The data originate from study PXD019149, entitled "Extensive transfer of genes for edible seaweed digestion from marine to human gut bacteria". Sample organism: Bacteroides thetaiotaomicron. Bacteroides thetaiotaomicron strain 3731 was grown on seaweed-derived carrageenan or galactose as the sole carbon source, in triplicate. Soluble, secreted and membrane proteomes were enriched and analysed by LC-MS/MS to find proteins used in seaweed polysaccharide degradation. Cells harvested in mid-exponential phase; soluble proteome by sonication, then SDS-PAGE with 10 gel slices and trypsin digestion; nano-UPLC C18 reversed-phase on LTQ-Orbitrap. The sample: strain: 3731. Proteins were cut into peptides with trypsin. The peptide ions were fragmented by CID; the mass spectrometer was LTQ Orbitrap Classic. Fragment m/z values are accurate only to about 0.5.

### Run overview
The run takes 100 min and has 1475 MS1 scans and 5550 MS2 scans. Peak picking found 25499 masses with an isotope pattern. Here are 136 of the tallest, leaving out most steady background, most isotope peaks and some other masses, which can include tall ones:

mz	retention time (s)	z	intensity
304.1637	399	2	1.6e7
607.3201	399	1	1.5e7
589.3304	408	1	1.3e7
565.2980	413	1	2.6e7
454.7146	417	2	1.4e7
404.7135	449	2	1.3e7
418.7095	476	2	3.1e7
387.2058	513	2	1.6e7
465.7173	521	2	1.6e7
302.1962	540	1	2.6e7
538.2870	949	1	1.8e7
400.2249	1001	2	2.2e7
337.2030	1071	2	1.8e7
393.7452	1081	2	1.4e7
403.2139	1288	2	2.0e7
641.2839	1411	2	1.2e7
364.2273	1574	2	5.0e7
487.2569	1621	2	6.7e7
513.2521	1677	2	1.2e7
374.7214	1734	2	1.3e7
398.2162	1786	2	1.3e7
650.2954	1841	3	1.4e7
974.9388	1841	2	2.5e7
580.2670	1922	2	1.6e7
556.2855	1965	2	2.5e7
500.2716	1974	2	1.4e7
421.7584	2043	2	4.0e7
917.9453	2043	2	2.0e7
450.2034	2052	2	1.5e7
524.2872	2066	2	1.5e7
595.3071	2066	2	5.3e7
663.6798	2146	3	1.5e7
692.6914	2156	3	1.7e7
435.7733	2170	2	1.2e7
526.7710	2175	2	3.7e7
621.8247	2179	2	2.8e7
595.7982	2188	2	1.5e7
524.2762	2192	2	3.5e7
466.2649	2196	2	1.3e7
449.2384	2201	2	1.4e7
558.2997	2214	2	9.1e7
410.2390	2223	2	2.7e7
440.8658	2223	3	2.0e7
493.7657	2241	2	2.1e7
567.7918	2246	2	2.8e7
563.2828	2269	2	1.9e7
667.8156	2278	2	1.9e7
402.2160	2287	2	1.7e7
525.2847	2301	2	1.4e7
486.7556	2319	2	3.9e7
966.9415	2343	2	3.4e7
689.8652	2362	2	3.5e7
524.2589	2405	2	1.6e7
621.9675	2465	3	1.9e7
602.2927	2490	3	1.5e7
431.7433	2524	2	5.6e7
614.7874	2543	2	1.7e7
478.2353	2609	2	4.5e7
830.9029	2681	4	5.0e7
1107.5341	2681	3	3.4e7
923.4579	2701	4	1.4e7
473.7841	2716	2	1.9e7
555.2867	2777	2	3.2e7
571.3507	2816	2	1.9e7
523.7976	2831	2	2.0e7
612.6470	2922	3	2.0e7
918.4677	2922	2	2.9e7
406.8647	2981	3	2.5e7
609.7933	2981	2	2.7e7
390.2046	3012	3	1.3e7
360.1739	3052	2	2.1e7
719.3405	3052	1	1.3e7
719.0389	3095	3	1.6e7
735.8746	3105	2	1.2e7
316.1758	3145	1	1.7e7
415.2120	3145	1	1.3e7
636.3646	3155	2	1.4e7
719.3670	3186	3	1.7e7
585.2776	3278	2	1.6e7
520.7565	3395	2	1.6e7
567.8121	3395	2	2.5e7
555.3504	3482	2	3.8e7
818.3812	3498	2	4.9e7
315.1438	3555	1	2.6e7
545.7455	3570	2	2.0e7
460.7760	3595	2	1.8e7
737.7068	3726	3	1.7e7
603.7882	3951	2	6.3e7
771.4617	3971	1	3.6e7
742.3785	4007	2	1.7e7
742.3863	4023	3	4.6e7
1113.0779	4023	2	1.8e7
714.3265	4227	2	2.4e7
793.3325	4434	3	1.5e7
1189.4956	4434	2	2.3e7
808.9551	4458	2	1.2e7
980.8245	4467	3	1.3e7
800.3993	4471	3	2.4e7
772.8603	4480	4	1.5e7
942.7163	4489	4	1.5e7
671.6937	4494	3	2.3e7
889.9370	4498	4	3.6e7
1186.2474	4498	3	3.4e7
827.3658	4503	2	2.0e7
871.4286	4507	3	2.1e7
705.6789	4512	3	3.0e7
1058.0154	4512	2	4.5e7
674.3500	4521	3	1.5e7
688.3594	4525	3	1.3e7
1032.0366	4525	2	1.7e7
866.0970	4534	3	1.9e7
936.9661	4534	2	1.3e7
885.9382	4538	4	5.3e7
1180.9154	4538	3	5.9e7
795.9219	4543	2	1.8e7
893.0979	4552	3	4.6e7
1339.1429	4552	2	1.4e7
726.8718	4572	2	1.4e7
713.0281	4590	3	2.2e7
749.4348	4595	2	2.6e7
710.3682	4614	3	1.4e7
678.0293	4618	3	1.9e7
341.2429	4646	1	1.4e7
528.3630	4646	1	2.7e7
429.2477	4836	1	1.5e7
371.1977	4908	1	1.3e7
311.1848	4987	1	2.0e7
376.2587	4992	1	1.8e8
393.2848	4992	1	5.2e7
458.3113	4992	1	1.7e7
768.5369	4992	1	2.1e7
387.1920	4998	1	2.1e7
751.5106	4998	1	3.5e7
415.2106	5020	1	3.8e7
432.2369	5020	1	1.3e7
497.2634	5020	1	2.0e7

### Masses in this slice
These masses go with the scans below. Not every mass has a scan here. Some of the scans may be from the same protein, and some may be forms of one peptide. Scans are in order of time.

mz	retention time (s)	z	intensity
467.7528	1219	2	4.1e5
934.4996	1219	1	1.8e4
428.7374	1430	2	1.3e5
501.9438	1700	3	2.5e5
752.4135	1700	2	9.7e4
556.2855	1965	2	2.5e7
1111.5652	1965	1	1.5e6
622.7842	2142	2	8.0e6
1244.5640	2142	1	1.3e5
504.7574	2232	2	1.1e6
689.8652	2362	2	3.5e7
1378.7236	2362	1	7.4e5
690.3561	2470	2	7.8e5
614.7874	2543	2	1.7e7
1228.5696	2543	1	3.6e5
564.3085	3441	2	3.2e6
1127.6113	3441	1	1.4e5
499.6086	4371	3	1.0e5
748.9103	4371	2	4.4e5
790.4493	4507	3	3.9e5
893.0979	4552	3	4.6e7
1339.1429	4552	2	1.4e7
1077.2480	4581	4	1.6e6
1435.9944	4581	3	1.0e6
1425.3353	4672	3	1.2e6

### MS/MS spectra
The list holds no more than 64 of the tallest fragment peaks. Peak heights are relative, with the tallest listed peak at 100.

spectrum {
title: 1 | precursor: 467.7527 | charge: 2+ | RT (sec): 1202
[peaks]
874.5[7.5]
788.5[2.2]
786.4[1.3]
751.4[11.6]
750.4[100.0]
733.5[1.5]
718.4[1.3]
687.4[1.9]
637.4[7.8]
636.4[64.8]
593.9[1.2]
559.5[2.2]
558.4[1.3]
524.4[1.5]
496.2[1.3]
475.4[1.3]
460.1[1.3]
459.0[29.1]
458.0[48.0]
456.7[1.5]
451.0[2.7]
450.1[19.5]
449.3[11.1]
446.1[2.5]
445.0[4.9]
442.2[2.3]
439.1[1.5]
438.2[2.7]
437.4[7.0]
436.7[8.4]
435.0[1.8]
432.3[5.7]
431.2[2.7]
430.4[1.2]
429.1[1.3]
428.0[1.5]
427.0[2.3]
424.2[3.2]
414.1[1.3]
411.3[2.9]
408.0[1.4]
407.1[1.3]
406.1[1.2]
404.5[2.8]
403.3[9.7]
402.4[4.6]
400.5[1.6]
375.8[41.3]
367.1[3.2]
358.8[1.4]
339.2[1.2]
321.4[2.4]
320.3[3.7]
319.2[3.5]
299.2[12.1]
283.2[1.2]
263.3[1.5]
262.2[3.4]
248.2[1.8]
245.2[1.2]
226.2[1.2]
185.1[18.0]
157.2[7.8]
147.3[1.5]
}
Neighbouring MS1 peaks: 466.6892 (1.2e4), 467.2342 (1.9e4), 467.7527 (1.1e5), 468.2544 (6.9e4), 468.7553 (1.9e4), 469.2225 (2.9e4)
First choice: ALNPQYTK
Probability: 0.90
Protein: Lipase (GAN91_17100, A0A6I0SQU2)
Ions assigned: a(2) = 157.2 | b(2) = 185.1 | b(3) = 299.2 | y(6)²⁺ = 375.8 | y(3) = 411.3 | y(7)²⁺ = 432.3 | y(5) = 636.4 | y(5) iso1 = 637.4 | y(6) = 750.4 | y(6) iso1 = 751.4 | b(7) = 788.5

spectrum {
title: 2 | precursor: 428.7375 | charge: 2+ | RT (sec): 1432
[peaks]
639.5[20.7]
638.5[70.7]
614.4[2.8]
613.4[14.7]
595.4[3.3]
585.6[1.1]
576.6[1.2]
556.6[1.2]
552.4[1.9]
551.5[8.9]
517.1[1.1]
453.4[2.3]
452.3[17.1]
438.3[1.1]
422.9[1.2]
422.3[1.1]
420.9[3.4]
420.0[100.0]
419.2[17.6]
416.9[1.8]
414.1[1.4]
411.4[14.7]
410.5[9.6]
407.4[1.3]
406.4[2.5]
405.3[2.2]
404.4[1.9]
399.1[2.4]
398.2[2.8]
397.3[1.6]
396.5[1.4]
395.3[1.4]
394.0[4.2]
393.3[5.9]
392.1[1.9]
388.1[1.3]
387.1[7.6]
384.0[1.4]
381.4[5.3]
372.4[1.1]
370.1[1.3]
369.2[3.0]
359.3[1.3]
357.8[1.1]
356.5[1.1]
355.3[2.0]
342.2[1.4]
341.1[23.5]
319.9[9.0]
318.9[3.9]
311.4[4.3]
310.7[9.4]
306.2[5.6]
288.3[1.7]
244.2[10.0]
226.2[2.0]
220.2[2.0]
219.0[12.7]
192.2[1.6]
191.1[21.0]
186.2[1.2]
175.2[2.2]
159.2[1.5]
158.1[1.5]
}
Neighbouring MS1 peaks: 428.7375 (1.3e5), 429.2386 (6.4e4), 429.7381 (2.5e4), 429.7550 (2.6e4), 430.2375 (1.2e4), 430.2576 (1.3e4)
First choice: AFSVAHPK
Probability: 0.99
Protein: N-(5'-phosphoribosyl)anthranilate isomerase (trpF, A0A415M1Q6)
Ions assigned: a(2) = 191.1 | y(2) = 244.2 | b(3) = 306.2 | y(6)-H2O²⁺ = 310.7 | y(6)²⁺ = 319.9 | y(3) = 381.4 | y(7)²⁺ = 393.3 | b(4) = 405.3 | parent-H2O²⁺ = 420.0 | y(4) = 452.3 | y(4) iso1 = 453.4 | y(5) = 551.5 | y(5) iso1 = 552.4 | b(6)-H2O = 595.4 | b(6) = 613.4 | b(6) iso1 = 614.4 | y(6) = 638.5 | y(6) iso1 = 639.5

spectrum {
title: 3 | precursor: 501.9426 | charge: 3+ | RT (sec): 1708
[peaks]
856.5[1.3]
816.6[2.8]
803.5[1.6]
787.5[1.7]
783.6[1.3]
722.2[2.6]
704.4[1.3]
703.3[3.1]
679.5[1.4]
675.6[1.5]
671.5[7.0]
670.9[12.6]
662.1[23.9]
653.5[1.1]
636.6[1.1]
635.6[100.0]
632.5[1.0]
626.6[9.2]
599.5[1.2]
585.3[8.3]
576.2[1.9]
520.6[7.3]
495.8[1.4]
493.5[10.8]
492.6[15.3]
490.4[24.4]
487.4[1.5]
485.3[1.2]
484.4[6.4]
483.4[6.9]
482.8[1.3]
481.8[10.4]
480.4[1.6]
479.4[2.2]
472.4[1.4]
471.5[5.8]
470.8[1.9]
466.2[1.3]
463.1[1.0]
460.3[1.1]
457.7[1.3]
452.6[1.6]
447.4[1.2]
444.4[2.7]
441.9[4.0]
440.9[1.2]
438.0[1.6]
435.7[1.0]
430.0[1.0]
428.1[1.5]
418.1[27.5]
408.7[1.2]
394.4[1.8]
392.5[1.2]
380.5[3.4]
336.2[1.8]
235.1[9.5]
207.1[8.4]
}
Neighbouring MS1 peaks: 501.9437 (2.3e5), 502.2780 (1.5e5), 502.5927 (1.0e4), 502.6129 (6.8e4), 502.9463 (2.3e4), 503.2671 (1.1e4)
First choice: YATENAALAQPVKK
Probability: 0.99
Protein: Lipase (GAN91_17100, A0A6I0SQU2)
Ions assigned: a(2) = 207.1 | b(2) = 235.1 | b(8)²⁺ = 418.1 | b(9)-H2O²⁺ = 444.4 | y(4) = 471.5 | y(4) iso1 = 472.4 | y(10)²⁺ = 520.6 | y(11)²⁺ = 585.3 | y(12)-H2O²⁺ = 626.6 | y(12)²⁺ = 635.6 | y(13)-H2O²⁺ = 662.1 | b(8)-H2O = 816.6

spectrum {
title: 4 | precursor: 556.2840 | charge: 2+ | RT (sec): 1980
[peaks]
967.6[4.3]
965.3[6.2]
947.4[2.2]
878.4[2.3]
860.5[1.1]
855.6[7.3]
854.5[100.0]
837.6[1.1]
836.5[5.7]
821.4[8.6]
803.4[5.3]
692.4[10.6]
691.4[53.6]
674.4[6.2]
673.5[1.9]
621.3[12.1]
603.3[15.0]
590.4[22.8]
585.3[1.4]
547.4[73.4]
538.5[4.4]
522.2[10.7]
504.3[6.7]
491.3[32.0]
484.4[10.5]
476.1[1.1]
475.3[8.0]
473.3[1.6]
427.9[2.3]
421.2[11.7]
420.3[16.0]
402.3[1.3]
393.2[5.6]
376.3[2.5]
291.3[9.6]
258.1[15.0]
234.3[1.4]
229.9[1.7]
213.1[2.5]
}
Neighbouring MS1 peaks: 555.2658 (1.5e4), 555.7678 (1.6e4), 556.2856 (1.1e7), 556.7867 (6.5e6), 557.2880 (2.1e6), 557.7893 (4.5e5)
First choice: SGIYTVAEGSK
Probability: 0.99
Protein: DUF5012 domain-containing protein (GAO51_15410, A0A6I0PF74)
Ions assigned: b(3) = 258.1 | y(3) = 291.3 | a(4) = 393.2 | y(4) = 420.3 | y(8)²⁺ = 427.9 | y(9)-H2O²⁺ = 475.3 | y(9)²⁺ = 484.4 | y(5) = 491.3 | b(5)-H2O = 504.3 | b(5) = 522.2 | parent-H2O²⁺ = 547.4 | y(6) = 590.4 | b(6)-H2O = 603.3 | b(6) = 621.3 | y(7) = 691.4 | b(8)-H2O = 803.4 | b(8) = 821.4 | y(8)-H2O = 836.5 | y(8)-H2O iso1 = 837.6 | y(8) = 854.5 | y(8) iso1 = 855.6 | b(9)-H2O = 860.5 | b(9) = 878.4 | b(10)-H2O = 947.4 | b(10) = 965.3 | y(9) = 967.6

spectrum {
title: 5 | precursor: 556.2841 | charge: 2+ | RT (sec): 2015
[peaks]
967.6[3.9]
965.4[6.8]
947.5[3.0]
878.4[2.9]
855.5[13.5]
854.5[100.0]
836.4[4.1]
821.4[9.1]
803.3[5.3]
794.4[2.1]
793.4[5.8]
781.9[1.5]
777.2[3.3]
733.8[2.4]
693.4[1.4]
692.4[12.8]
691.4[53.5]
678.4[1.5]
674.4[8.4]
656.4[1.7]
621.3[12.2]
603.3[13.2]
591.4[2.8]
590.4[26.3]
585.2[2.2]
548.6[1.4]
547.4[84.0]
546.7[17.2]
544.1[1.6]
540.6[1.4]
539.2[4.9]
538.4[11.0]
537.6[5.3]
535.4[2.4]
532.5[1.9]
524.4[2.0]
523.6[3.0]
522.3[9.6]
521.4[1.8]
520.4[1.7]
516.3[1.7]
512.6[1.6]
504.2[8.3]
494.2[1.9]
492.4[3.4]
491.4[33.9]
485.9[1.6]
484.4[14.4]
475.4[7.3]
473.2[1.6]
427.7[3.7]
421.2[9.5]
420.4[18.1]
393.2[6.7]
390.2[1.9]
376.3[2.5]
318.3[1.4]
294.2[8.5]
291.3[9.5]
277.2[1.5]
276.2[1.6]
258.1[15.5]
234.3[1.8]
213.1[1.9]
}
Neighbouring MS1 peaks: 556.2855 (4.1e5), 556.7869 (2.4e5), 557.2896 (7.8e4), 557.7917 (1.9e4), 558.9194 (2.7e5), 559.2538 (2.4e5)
Same precursor as scan 4. The peaks in common include scan 4's y(4), y(5), y(6), y(7), y(8), y(8)²⁺, y(9) and y(9)²⁺.
First choice: SGIYTVAEGSK
Probability: 0.99
Protein: DUF5012 domain-containing protein (GAO51_15410, A0A6I0PF74)
Ions assigned: b(3) = 258.1 | y(3) = 291.3 | a(4) = 393.2 | y(4) = 420.4 | b(4) = 421.2 | y(8)²⁺ = 427.7 | y(9)²⁺ = 484.4 | y(5) = 491.4 | y(5) iso1 = 492.4 | b(5)-H2O = 504.2 | b(5) = 522.3 | parent-H2O²⁺ = 547.4 | y(6) = 590.4 | y(6) iso1 = 591.4 | b(6)-H2O = 603.3 | b(6) = 621.3 | b(7)-H2O or y(7)-NH3 = 674.4 | y(7) = 691.4 | b(7) = 692.4 | b(7) iso1 = 693.4 | a(8) = 793.4 | b(8)-H2O = 803.3 | b(8) = 821.4 | y(8)-H2O = 836.4 | y(8) = 854.5 | y(8) iso1 = 855.5 | b(9) = 878.4 | b(10)-H2O = 947.5 | b(10) = 965.4 | y(9) = 967.6

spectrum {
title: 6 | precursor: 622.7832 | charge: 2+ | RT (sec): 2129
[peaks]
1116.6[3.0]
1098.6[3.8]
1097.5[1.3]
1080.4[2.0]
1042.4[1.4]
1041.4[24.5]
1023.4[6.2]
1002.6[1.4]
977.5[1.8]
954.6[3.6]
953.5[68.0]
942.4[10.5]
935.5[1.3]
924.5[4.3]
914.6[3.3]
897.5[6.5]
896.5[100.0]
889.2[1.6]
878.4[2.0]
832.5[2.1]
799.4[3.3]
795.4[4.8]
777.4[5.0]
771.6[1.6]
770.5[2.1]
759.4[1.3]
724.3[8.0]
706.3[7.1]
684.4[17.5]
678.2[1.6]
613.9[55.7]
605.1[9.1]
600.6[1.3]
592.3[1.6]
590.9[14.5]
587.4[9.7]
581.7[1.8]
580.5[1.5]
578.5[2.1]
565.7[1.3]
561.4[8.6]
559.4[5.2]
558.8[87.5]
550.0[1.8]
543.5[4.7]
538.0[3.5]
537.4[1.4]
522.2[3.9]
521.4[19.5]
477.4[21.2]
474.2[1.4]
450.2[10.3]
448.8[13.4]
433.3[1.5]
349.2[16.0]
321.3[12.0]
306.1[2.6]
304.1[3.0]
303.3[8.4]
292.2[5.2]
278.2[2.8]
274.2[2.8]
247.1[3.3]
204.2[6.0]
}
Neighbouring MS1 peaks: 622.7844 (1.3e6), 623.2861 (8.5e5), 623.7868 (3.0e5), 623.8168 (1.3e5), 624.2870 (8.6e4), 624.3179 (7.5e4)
First choice: AGYGPDYAM[Oxidation]VGK
Probability: 0.99
Protein: DUF5012 domain-containing protein (GAO51_15410, A0A6I0PF74)
Ions assigned: y(2) = 204.2 | b(3)-H2O = 274.2 | b(3) = 292.2 | y(3) = 303.3 | a(4) = 321.3 | b(4) = 349.2 | y(8)²⁺ = 448.8 | y(4) = 450.2 | y(9)²⁺ = 477.4 | y(5) = 521.4 | y(5) iso1 = 522.2 | y(10)²⁺ = 558.8 | b(6) = 561.4 | y(11)²⁺ = 587.4 | parent-H2O²⁺ = 613.9 | y(6) = 684.4 | b(7)-H2O = 706.3 | b(7) = 724.3 | b(8)-H2O = 777.4 | b(8) = 795.4 | y(7) = 799.4 | y(8) = 896.5 | y(8) iso1 = 897.5 | b(9)-H2O = 924.5 | b(9) = 942.4 | y(9) = 953.5 | y(9) iso1 = 954.6 | b(10)-H2O = 1023.4 | b(10) = 1041.4 | b(10) iso1 = 1042.4 | b(11)-H2O = 1080.4 | y(10) = 1116.6

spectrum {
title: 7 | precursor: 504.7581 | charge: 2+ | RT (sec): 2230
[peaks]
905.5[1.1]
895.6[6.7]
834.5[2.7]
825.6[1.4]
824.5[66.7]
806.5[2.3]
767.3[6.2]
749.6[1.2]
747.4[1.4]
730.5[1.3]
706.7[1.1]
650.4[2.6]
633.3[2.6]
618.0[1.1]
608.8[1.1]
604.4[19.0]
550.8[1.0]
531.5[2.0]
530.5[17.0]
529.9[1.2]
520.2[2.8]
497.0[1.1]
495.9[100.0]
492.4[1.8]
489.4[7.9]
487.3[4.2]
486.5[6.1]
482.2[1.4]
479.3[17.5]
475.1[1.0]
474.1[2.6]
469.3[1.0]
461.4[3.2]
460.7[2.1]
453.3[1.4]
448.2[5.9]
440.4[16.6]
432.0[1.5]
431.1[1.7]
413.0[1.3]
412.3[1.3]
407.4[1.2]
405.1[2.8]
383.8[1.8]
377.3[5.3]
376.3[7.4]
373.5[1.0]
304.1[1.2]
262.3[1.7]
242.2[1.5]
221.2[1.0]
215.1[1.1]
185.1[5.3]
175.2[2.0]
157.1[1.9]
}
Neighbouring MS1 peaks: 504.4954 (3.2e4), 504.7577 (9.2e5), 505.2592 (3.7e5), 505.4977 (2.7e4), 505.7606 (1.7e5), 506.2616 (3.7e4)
First choice: LAGYDLNSR
Probability: 0.99
Protein: N-(5'-phosphoribosyl)anthranilate isomerase (trpF, A0A415M1Q6)
Ions assigned: y(1) = 175.2 | b(2) = 185.1 | y(3) = 376.3 | b(4) = 405.1 | y(8)²⁺ = 448.2 | y(4) = 489.4 | parent-H2O²⁺ = 495.9 | b(5) = 520.2 | y(5) = 604.4 | b(6) = 633.3 | y(6) = 767.3 | y(7) = 824.5 | y(7) iso1 = 825.6 | b(8) = 834.5 | y(8) = 895.6

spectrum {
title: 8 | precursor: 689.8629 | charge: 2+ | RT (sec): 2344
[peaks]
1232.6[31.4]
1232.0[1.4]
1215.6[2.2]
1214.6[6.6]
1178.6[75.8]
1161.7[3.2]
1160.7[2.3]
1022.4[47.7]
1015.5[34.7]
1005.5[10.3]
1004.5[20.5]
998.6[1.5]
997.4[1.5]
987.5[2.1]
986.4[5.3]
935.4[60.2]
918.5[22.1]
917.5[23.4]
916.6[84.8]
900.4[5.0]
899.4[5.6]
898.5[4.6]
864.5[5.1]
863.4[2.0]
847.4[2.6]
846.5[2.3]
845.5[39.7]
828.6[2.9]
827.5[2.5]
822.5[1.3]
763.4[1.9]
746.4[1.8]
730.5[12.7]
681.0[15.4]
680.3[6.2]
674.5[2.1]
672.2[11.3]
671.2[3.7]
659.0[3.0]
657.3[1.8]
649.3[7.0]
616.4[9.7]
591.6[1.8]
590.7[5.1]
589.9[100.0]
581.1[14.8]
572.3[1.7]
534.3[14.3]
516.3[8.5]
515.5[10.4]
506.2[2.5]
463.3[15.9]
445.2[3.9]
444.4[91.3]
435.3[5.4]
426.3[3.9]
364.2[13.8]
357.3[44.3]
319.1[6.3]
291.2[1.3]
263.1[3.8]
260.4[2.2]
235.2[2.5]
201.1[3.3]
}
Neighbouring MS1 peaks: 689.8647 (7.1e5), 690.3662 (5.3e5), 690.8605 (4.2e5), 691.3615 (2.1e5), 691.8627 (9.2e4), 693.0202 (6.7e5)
First choice: TVYVADNTASPLK
Probability: 0.99
Protein: DUF5012 domain-containing protein (GAO51_15410, A0A6I0PF74)
Ions assigned: b(2) = 201.1 | y(2) = 260.4 | y(3) = 357.3 | b(3) = 364.2 | y(4)-H2O = 426.3 | a(4) = 435.3 | y(4) = 444.4 | b(4) = 463.3 | y(5) = 515.5 | b(5) = 534.3 | y(11)-H2O²⁺ = 581.1 | y(11)²⁺ = 589.9 | y(6) = 616.4 | b(6) = 649.3 | parent-H2O²⁺ = 681.0 | y(7) = 730.5 | b(7)-NH3 = 746.4 | b(7) = 763.4 | y(8)-H2O = 827.5 | y(8) = 845.5 | b(8)-NH3 = 847.4 | b(8) = 864.5 | y(9)-H2O = 898.5 | y(9)-NH3 = 899.4 | y(9) = 916.6 | b(9) = 935.4 | b(10)-H2O = 1004.5 | y(10) = 1015.5 | b(10) = 1022.4 | y(11)-H2O = 1160.7 | y(11)-NH3 = 1161.7 | y(11) = 1178.6 | b(12)-H2O = 1214.6 | b(12) = 1232.6

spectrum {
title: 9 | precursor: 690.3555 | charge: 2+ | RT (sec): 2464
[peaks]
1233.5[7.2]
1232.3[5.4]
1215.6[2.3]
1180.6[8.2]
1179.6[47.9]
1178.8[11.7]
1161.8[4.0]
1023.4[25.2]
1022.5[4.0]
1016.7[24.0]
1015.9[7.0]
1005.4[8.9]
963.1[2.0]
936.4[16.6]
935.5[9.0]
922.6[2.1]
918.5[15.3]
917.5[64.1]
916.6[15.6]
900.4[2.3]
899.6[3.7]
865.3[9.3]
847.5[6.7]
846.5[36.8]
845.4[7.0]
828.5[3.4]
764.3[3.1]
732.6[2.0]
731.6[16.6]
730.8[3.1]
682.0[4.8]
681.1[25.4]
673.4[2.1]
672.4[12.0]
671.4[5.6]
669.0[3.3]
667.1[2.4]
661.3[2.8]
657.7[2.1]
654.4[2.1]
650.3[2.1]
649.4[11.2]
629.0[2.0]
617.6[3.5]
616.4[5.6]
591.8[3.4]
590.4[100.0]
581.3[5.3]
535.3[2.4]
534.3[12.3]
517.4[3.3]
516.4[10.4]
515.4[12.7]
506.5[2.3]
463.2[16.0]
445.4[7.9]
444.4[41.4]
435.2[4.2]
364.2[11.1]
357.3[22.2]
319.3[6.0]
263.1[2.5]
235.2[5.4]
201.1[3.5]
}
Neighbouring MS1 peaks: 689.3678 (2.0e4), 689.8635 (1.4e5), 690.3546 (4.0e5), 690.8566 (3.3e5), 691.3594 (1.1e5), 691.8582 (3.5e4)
Compared with scan 8, this peptide measures about 0.99 Da heavier. Shared peaks include that scan's b(4), b(5), b(6), y(3), y(4), y(5), y(6) and y(11)²⁺.
First choice: TVYVADN[Deamidated]TASPLK
Probability: 0.99
Protein: DUF5012 domain-containing protein (GAO51_15410, A0A6I0PF74)
Ions assigned: b(2) = 201.1 | y(3) = 357.3 | b(3) = 364.2 | a(4) = 435.2 | y(4) = 444.4 | b(4) = 463.2 | y(5) = 515.4 | b(5) = 534.3 | b(5) iso1 = 535.3 | y(11)²⁺ = 590.4 | y(6) = 616.4 | b(6) = 649.4 | b(6) iso1 = 650.3 | y(7) = 731.6 | y(7) iso1 = 732.6 | b(7) = 764.3 | y(8)-H2O = 828.5 | y(8) = 846.5 | y(9)-H2O = 899.6 | y(9) = 917.5 | b(9) = 936.4 | b(10)-H2O = 1005.4 | y(10) = 1016.7 | b(10) = 1023.4 | y(11) = 1179.6 | y(11) iso1 = 1180.6 | b(12)-H2O = 1215.6

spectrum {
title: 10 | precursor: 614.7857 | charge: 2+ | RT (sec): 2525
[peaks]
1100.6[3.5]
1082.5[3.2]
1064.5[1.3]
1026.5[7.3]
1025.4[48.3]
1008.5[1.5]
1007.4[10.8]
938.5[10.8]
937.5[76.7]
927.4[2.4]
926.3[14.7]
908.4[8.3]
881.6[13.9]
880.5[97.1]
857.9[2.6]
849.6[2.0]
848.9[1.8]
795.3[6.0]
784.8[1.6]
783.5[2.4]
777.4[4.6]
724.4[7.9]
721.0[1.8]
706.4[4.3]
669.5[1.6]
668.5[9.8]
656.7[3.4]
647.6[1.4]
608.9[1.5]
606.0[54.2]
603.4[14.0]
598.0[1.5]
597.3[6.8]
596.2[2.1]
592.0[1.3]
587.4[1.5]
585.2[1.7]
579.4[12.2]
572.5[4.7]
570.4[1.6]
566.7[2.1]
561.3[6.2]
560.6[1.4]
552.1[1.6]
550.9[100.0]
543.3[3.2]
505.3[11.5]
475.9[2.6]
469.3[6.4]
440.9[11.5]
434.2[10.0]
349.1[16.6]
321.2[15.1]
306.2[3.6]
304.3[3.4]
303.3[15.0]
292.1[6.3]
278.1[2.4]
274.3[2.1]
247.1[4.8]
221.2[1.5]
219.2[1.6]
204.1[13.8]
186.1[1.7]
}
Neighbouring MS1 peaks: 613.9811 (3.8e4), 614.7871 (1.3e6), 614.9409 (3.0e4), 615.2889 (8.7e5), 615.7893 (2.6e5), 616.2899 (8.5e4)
Compared with scan 6, this peptide measures about 15.99 Da lighter. Shared peaks include scan 6's b(3), b(4), b(6), b(7), b(8), y(2) and y(3). Shifted by that mass: scan 6's b(9) to 926.3, b(10) to 1025.4, y(4) to 434.2, y(5) to 505.3, y(6) to 668.5.
First choice: AGYGPDYAMVGK
Probability: 0.99
Protein: DUF5012 domain-containing protein (GAO51_15410, A0A6I0PF74)
Ions assigned: y(2) = 204.1 | b(3) = 292.1 | y(3) = 303.3 | a(4) = 321.2 | b(4) = 349.1 | y(4) = 434.2 | y(8)²⁺ = 440.9 | y(9)²⁺ = 469.3 | y(5) = 505.3 | b(6)-H2O = 543.3 | y(10)²⁺ = 550.9 | b(6) = 561.3 | y(11)²⁺ = 579.4 | parent-H2O²⁺ = 606.0 | y(6) = 668.5 | y(6) iso1 = 669.5 | b(7)-H2O = 706.4 | b(7) = 724.4 | b(8)-H2O = 777.4 | y(7) = 783.5 | b(8) = 795.3 | y(8) = 880.5 | y(8) iso1 = 881.6 | b(9)-H2O = 908.4 | b(9) = 926.3 | b(9) iso1 = 927.4 | y(9) = 937.5 | y(9) iso1 = 938.5 | b(10)-H2O = 1007.4 | b(10)-H2O iso1 = 1008.5 | b(10) = 1025.4 | b(10) iso1 = 1026.5 | b(11)-H2O = 1064.5 | y(10) = 1100.6

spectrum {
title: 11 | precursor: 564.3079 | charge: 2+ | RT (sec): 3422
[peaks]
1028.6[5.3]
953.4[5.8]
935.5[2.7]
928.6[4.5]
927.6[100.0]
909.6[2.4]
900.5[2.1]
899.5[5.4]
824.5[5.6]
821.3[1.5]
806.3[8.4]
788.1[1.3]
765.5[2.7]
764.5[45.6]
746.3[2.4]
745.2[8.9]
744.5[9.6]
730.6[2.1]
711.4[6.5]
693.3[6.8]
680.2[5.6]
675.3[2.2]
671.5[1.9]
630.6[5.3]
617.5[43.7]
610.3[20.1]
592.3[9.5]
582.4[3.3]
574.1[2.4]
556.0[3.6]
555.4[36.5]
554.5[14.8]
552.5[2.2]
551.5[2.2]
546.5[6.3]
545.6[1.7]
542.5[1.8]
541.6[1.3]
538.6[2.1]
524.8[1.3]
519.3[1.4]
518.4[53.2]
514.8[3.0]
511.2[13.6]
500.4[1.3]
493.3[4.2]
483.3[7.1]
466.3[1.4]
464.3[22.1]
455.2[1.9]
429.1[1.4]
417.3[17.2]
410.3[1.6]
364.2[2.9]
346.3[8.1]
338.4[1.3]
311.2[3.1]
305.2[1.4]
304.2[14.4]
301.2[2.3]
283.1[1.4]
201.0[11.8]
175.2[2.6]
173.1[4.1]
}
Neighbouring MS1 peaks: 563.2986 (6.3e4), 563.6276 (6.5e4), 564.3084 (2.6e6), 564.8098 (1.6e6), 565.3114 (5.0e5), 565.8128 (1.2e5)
First choice: VTYFVTLER
Probability: 0.99
Protein: DUF5012 domain-containing protein (GAO51_15410, A0A6I0PF74)
Ions assigned: a(2) = 173.1 | y(1) = 175.2 | b(2) = 201.0 | y(2) = 304.2 | b(3)-H2O = 346.3 | b(3) = 364.2 | y(3) = 417.3 | y(7)²⁺ = 464.3 | a(4) = 483.3 | b(4)-H2O = 493.3 | b(4) = 511.2 | y(8)²⁺ = 514.8 | y(4) = 518.4 | y(4) iso1 = 519.3 | parent-H2O²⁺ = 555.4 | a(5) = 582.4 | b(5)-H2O = 592.3 | b(5) = 610.3 | y(5) = 617.5 | b(6)-H2O = 693.3 | b(6) = 711.4 | y(6) = 764.5 | y(6) iso1 = 765.5 | b(7)-H2O = 806.3 | b(7) = 824.5 | y(7)-H2O = 909.6 | y(7) = 927.6 | y(7) iso1 = 928.6 | b(8)-H2O = 935.5 | b(8) = 953.4 | y(8) = 1028.6

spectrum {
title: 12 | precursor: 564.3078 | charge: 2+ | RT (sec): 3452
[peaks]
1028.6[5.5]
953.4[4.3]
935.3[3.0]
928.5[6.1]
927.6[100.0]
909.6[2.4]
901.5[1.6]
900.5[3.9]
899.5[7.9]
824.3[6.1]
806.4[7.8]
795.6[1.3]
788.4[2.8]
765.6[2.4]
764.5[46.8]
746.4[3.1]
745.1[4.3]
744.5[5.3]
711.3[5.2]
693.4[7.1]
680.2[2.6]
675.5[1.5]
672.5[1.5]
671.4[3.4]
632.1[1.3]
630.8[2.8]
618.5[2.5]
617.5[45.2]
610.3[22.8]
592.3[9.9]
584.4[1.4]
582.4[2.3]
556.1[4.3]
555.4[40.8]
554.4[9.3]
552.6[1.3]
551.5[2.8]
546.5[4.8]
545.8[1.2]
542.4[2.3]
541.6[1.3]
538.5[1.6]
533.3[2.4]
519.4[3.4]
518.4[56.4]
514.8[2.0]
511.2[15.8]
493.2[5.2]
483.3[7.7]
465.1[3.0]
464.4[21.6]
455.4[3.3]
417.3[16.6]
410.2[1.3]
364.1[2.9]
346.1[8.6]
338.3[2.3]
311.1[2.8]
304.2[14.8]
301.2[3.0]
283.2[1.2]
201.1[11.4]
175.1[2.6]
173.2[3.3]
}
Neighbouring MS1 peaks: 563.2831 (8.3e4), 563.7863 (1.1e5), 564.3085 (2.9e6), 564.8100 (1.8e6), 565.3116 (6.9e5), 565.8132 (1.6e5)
The same precursor as scan 11 and at about the same time. Recurring here: scan 11's y(3), y(4), y(5), y(6), y(7), y(7)²⁺, y(8) and y(8)²⁺.
First choice: VTYFVTLER
Probability: 0.99
Protein: DUF5012 domain-containing protein (GAO51_15410, A0A6I0PF74)
Ions assigned: a(2) = 173.2 | y(1) = 175.1 | b(2) = 201.1 | y(2) = 304.2 | b(3)-H2O = 346.1 | b(3) = 364.1 | y(3) = 417.3 | y(7)²⁺ = 464.4 | a(4) = 483.3 | b(4)-H2O = 493.2 | b(4) = 511.2 | y(8)²⁺ = 514.8 | y(4) = 518.4 | y(4) iso1 = 519.4 | parent-H2O²⁺ = 555.4 | a(5) = 582.4 | b(5)-H2O = 592.3 | b(5) = 610.3 | y(5) = 617.5 | y(5) iso1 = 618.5 | b(6)-H2O = 693.4 | b(6) = 711.3 | y(6)-H2O = 746.4 | y(6) = 764.5 | y(6) iso1 = 765.6 | b(7)-H2O = 806.4 | b(7) = 824.3 | y(7)-H2O = 909.6 | y(7) = 927.6 | y(7) iso1 = 928.5 | b(8) = 953.4 | y(8) = 1028.6

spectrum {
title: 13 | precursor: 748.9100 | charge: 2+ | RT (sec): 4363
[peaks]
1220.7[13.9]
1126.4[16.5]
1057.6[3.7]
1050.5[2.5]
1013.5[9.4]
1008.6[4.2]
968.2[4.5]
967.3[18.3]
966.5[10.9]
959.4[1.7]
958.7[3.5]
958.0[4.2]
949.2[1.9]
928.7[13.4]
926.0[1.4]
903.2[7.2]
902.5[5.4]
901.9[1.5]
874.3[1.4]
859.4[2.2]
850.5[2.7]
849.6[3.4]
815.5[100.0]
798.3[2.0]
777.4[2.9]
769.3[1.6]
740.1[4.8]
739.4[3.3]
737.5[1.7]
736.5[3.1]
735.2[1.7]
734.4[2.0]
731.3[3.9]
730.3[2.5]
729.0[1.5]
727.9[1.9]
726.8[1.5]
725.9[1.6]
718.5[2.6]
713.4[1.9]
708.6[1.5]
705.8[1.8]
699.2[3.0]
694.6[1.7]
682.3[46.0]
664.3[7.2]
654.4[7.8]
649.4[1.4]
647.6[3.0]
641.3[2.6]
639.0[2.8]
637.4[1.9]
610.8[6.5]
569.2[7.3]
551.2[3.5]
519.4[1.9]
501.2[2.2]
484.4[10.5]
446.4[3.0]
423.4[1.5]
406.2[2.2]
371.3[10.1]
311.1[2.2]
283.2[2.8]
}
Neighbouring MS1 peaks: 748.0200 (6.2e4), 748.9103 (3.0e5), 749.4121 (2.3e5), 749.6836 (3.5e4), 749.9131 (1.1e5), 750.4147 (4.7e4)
First choice: YIYELPAYLPVR
Probability: 0.99
Protein: N-(5'-phosphoribosyl)anthranilate isomerase (trpF, A0A415M1Q6)
Ions assigned: y(3) = 371.3 | y(4) = 484.4 | b(4)-H2O = 551.2 | b(4) = 569.2 | y(10)²⁺ = 610.8 | a(5) = 654.4 | b(5)-H2O = 664.3 | b(5) = 682.3 | y(6) = 718.5 | parent-H2O²⁺ = 740.1 | y(7) = 815.5 | y(8) = 928.7 | b(8) = 1013.5 | y(9) = 1057.6 | b(9) = 1126.4 | y(10) = 1220.7

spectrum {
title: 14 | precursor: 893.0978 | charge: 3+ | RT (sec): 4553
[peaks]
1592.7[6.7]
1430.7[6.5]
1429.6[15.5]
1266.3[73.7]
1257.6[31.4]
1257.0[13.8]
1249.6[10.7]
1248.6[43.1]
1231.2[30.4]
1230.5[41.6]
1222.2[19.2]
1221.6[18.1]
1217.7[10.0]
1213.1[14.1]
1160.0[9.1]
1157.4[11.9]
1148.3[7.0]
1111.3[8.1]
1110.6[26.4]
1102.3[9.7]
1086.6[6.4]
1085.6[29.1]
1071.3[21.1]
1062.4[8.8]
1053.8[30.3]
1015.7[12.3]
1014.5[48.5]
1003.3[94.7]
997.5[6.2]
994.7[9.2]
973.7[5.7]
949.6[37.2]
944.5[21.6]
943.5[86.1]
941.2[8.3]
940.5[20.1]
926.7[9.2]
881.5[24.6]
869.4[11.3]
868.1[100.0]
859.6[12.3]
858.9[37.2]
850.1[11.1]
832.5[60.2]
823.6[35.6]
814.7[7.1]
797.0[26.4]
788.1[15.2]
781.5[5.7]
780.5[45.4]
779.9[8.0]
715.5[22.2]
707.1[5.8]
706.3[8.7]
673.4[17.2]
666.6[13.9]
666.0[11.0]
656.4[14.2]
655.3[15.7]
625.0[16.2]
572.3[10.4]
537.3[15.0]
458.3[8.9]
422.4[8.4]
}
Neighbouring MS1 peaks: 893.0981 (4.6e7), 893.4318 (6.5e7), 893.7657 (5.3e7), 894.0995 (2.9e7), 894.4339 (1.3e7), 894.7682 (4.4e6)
First choice: GSVDVNTPGIYNLVYAAYNEDGFAK
Probability: 0.99
Protein: DUF5012 domain-containing protein (GAO51_15410, A0A6I0PF74)
Ions assigned: y(4) = 422.4 | b(5) = 458.3 | y(5) = 537.3 | b(6) = 572.3 | y(11)²⁺ = 625.0 | b(7)-H2O = 655.3 | b(7) = 673.4 | b(14)²⁺ = 715.5 | y(7) = 780.5 | y(7) iso1 = 781.5 | y(14)²⁺ or b(15)-H2O²⁺ = 788.1 | b(15)²⁺ = 797.0 | b(16)-H2O²⁺ = 823.6 | b(16)²⁺ = 832.5 | b(17)-H2O²⁺ = 858.9 | b(17)²⁺ = 868.1 | y(15)²⁺ = 869.4 | b(10) = 940.5 | y(8) = 943.5 | y(8) iso1 = 944.5 | b(18)²⁺ = 949.6 | y(18)²⁺ = 1003.3 | y(9) = 1014.5 | y(9) iso1 = 1015.7 | y(19)²⁺ = 1053.8 | b(20)²⁺ = 1071.3 | y(10) or b(11)-H2O = 1085.6 | y(20)²⁺ = 1110.6 | b(22)-H2O²⁺ = 1148.3 | b(22)²⁺ = 1157.4 | y(21)²⁺ = 1160.0 | y(22)²⁺ or b(12) = 1217.7 | b(23)-H2O²⁺ = 1221.6 | b(23)²⁺ = 1230.5 | y(11) = 1248.6 | y(11) iso1 = 1249.6 | b(24)²⁺ = 1266.3 | b(14) = 1429.6 | b(14) iso1 = 1430.7 | b(15) = 1592.7

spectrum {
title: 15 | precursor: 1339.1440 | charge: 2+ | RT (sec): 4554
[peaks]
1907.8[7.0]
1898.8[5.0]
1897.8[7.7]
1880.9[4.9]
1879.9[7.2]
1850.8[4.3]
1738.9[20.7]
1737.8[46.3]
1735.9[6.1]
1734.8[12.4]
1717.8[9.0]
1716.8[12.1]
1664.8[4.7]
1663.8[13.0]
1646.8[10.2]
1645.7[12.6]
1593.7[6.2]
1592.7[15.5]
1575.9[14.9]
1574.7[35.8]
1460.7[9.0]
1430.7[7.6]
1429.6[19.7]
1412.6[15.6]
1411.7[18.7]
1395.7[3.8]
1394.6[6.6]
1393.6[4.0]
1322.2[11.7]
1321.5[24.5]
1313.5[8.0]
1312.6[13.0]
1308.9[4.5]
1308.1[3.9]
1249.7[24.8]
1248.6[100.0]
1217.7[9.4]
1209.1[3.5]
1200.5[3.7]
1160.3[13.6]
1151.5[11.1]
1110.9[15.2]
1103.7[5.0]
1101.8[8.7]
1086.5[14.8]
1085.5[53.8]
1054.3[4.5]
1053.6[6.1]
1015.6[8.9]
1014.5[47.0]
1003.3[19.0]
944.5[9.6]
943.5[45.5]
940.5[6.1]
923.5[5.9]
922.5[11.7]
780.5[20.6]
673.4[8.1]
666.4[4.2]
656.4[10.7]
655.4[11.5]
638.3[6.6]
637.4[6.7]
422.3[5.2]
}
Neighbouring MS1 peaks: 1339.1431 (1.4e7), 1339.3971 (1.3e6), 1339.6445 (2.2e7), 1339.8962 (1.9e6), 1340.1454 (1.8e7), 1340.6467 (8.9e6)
Same neutral mass as scan 14, at another charge and at about the same time. Shared peaks include that scan's y(7), y(8), y(9), y(11), y(18)²⁺, y(19)²⁺, y(20)²⁺ and y(21)²⁺.
First choice: GSVDVNTPGIYNLVYAAYNEDGFAK
Probability: 0.99
Protein: DUF5012 domain-containing protein (GAO51_15410, A0A6I0PF74)
Ions assigned: y(4) = 422.3 | b(7)-H2O = 655.4 | y(6) = 666.4 | b(7) = 673.4 | y(7) = 780.5 | b(10)-H2O = 922.5 | b(10) = 940.5 | y(8) = 943.5 | y(8) iso1 = 944.5 | y(18)²⁺ = 1003.3 | y(9) = 1014.5 | y(9) iso1 = 1015.6 | y(19)²⁺ = 1053.6 | y(10) = 1085.5 | b(11) = 1103.7 | y(20)²⁺ = 1110.9 | y(21)²⁺ = 1160.3 | b(12)-NH3 = 1200.5 | y(22)²⁺ = 1217.7 | y(11) = 1248.6 | y(11) iso1 = 1249.7 | b(13)-H2O = 1312.6 | b(13)-H2O iso1 = 1313.5 | b(14)-H2O = 1411.7 | b(14)-H2O iso1 = 1412.6 | b(14) = 1429.6 | b(14) iso1 = 1430.7 | y(13) = 1460.7 | y(14) = 1574.7 | y(14) iso1 = 1575.9 | b(15) = 1592.7 | b(15) iso1 = 1593.7 | b(16)-H2O = 1645.7 | b(16) = 1663.8 | b(16) iso1 = 1664.8 | b(17)-H2O = 1716.8 | b(17)-H2O iso1 = 1717.8 | b(17) = 1734.8 | b(17) iso1 = 1735.9 | y(15) = 1737.8 | y(15) iso1 = 1738.9 | y(16) = 1850.8 | b(18)-H2O = 1879.9 | y(17) = 1907.8

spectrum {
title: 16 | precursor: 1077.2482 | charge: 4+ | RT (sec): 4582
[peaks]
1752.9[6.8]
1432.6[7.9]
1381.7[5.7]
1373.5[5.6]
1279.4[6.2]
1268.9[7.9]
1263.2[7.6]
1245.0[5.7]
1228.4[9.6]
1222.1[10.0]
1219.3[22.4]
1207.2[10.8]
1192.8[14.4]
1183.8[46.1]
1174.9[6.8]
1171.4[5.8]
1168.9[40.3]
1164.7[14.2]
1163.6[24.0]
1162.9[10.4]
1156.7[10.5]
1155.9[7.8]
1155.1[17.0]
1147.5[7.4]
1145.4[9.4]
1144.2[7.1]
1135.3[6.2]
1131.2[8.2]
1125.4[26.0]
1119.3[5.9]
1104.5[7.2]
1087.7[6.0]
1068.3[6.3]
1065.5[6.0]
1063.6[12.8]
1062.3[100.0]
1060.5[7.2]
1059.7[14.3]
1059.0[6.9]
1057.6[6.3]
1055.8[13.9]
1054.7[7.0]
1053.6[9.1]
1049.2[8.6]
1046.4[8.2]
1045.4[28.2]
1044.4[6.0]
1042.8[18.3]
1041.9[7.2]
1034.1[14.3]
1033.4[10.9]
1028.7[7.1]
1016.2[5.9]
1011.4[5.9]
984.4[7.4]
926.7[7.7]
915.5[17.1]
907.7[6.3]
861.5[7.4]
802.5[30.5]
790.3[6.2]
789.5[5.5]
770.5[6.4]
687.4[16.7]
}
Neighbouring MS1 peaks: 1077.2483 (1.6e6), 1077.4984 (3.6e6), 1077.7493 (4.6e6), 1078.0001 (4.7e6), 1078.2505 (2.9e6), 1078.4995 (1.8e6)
First choice: FELNDDNTITPLESYVAGWGDSM[Oxidation]DQM[Oxidation]TNTLLDPATGTLK
Probability: 0.90
Protein: DUF5012 domain-containing protein (GAO51_15410, A0A6I0PF74)
Ions assigned: y(7) = 687.4 | y(8) = 802.5 | y(9) = 915.5 | y(10) = 1028.7 | y(19)-H2O²⁺ = 1033.4 | y(19)²⁺ = 1042.8 | b(9)-H2O = 1044.4 | b(9) or y(20)-H2O²⁺ = 1062.3 | y(21)-H2O²⁺ = 1155.1 | b(10) = 1163.6 | b(10) iso1 = 1164.7 | y(22)-H2O²⁺ = 1183.8 | y(22)²⁺ = 1192.8 | y(23)-H2O²⁺ = 1219.3 | y(23)²⁺ = 1228.4 | b(15) = 1752.9

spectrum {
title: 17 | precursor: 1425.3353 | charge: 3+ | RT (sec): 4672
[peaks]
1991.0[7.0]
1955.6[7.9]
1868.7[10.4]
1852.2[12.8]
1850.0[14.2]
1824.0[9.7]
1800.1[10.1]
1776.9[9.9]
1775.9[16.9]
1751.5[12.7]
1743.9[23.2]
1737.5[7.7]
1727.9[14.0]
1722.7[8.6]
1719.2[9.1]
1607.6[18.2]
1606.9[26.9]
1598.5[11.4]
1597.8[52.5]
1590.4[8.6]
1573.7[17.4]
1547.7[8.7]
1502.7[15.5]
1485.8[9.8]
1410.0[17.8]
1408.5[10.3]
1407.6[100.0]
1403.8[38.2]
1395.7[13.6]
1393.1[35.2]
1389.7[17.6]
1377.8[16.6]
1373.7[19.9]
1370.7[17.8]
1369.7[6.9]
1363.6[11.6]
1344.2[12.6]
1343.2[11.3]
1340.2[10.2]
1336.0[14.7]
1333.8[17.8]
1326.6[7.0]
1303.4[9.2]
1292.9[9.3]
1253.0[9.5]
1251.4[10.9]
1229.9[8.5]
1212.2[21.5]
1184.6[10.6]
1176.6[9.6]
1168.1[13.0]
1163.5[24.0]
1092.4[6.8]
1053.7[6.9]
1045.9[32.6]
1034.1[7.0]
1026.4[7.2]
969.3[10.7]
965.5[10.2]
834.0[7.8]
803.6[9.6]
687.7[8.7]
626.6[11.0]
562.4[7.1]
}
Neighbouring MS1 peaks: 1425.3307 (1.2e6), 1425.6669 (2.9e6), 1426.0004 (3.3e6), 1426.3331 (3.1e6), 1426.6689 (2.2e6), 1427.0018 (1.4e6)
Relative to scan 16, this peptide measures about 31.98 Da lighter. Shared peaks include scan 16's b(10). Moved by the same mass, divided by the ion's charge: scan 16's y(19)²⁺ to 1026.4, y(22)²⁺ to 1176.6, y(23)²⁺ to 1212.2.
First choice: FELNDDNTITPLESYVAGWGDSMDQMTNTLLDPATGTLK
Probability: 0.90
Protein: DUF5012 domain-containing protein (GAO51_15410, A0A6I0PF74)
Ions assigned: y(7) or b(12)²⁺ = 687.7 | y(18)²⁺ = 969.3 | y(19)²⁺ = 1026.4 | y(20)-H2O²⁺ = 1045.9 | b(10) = 1163.5 | y(22)²⁺ = 1176.6 | y(23)²⁺ = 1212.2 | b(24)²⁺ = 1336.0 | y(25)²⁺ = 1343.2 | b(12) = 1373.7 | y(26)-H2O²⁺ = 1377.8 | b(13)-NH3 = 1485.8 | b(13) = 1502.7 | y(30)-H2O²⁺ = 1597.8 | y(30)²⁺ = 1606.9 | b(31)-H2O²⁺ = 1727.9 | y(17) = 1850.0

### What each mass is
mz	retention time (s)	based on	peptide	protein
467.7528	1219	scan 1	ALNPQYTK	Lipase (A0A6I0SQU2)
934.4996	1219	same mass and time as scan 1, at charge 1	ALNPQYTK	Lipase (A0A6I0SQU2)
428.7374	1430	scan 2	AFSVAHPK	trpF
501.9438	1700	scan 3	YATENAALAQPVKK	Lipase (A0A6I0SQU2)
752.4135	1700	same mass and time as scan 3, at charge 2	YATENAALAQPVKK	Lipase (A0A6I0SQU2)
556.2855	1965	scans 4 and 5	SGIYTVAEGSK	DUF5012 domain-containing protein (A0A6I0PF74)
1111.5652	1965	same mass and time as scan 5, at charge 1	SGIYTVAEGSK	DUF5012 domain-containing protein (A0A6I0PF74)
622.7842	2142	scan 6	AGYGPDYAM[Oxidation]VGK	DUF5012 domain-containing protein (A0A6I0PF74)
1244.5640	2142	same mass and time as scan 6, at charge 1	AGYGPDYAM[Oxidation]VGK	DUF5012 domain-containing protein (A0A6I0PF74)
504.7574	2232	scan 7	LAGYDLNSR	trpF
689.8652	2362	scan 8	TVYVADNTASPLK	DUF5012 domain-containing protein (A0A6I0PF74)
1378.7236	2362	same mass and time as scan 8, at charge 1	TVYVADNTASPLK	DUF5012 domain-containing protein (A0A6I0PF74)
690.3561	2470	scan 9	TVYVADN[Deamidated]TASPLK	DUF5012 domain-containing protein (A0A6I0PF74)
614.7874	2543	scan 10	AGYGPDYAMVGK	DUF5012 domain-containing protein (A0A6I0PF74)
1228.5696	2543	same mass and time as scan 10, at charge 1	AGYGPDYAMVGK	DUF5012 domain-containing protein (A0A6I0PF74)
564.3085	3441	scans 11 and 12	VTYFVTLER	DUF5012 domain-containing protein (A0A6I0PF74)
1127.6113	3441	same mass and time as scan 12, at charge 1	VTYFVTLER	DUF5012 domain-containing protein (A0A6I0PF74)
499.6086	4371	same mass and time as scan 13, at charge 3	YIYELPAYLPVR	trpF
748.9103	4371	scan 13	YIYELPAYLPVR	trpF
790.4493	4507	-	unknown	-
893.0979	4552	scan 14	GSVDVNTPGIYNLVYAAYNEDGFAK	DUF5012 domain-containing protein (A0A6I0PF74)
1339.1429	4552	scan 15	GSVDVNTPGIYNLVYAAYNEDGFAK	DUF5012 domain-containing protein (A0A6I0PF74)
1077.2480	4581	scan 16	FELNDDNTITPLESYVAGWGDSM[Oxidation]DQM[Oxidation]TNTLLDPATGTLK	DUF5012 domain-containing protein (A0A6I0PF74)
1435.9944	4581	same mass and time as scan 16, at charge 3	FELNDDNTITPLESYVAGWGDSM[Oxidation]DQM[Oxidation]TNTLLDPATGTLK	DUF5012 domain-containing protein (A0A6I0PF74)
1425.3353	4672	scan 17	FELNDDNTITPLESYVAGWGDSMDQMTNTLLDPATGTLK	DUF5012 domain-containing protein (A0A6I0PF74)

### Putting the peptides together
- Scans 1 and 3: 2 peptides of Lipase (GAN91_17100, A0A6I0SQU2). These scans cover residues 39-52 and 204-211 of its 236 residues.
- Scans 2, 7 and 13: 3 peptides of N-(5'-phosphoribosyl)anthranilate isomerase (trpF, A0A415M1Q6). These scans cover residues 41-52, 103-110 and 177-185 of its 207 residues.
- Scans 4, 5, 6, 8, 9, 10, 11, 12, 14, 15, 16 and 17: 6 peptides of DUF5012 domain-containing protein (GAO51_15410, A0A6I0PF74). These scans cover residues 29-37, 73-97, 102-125 and 163-213 of its 230 residues.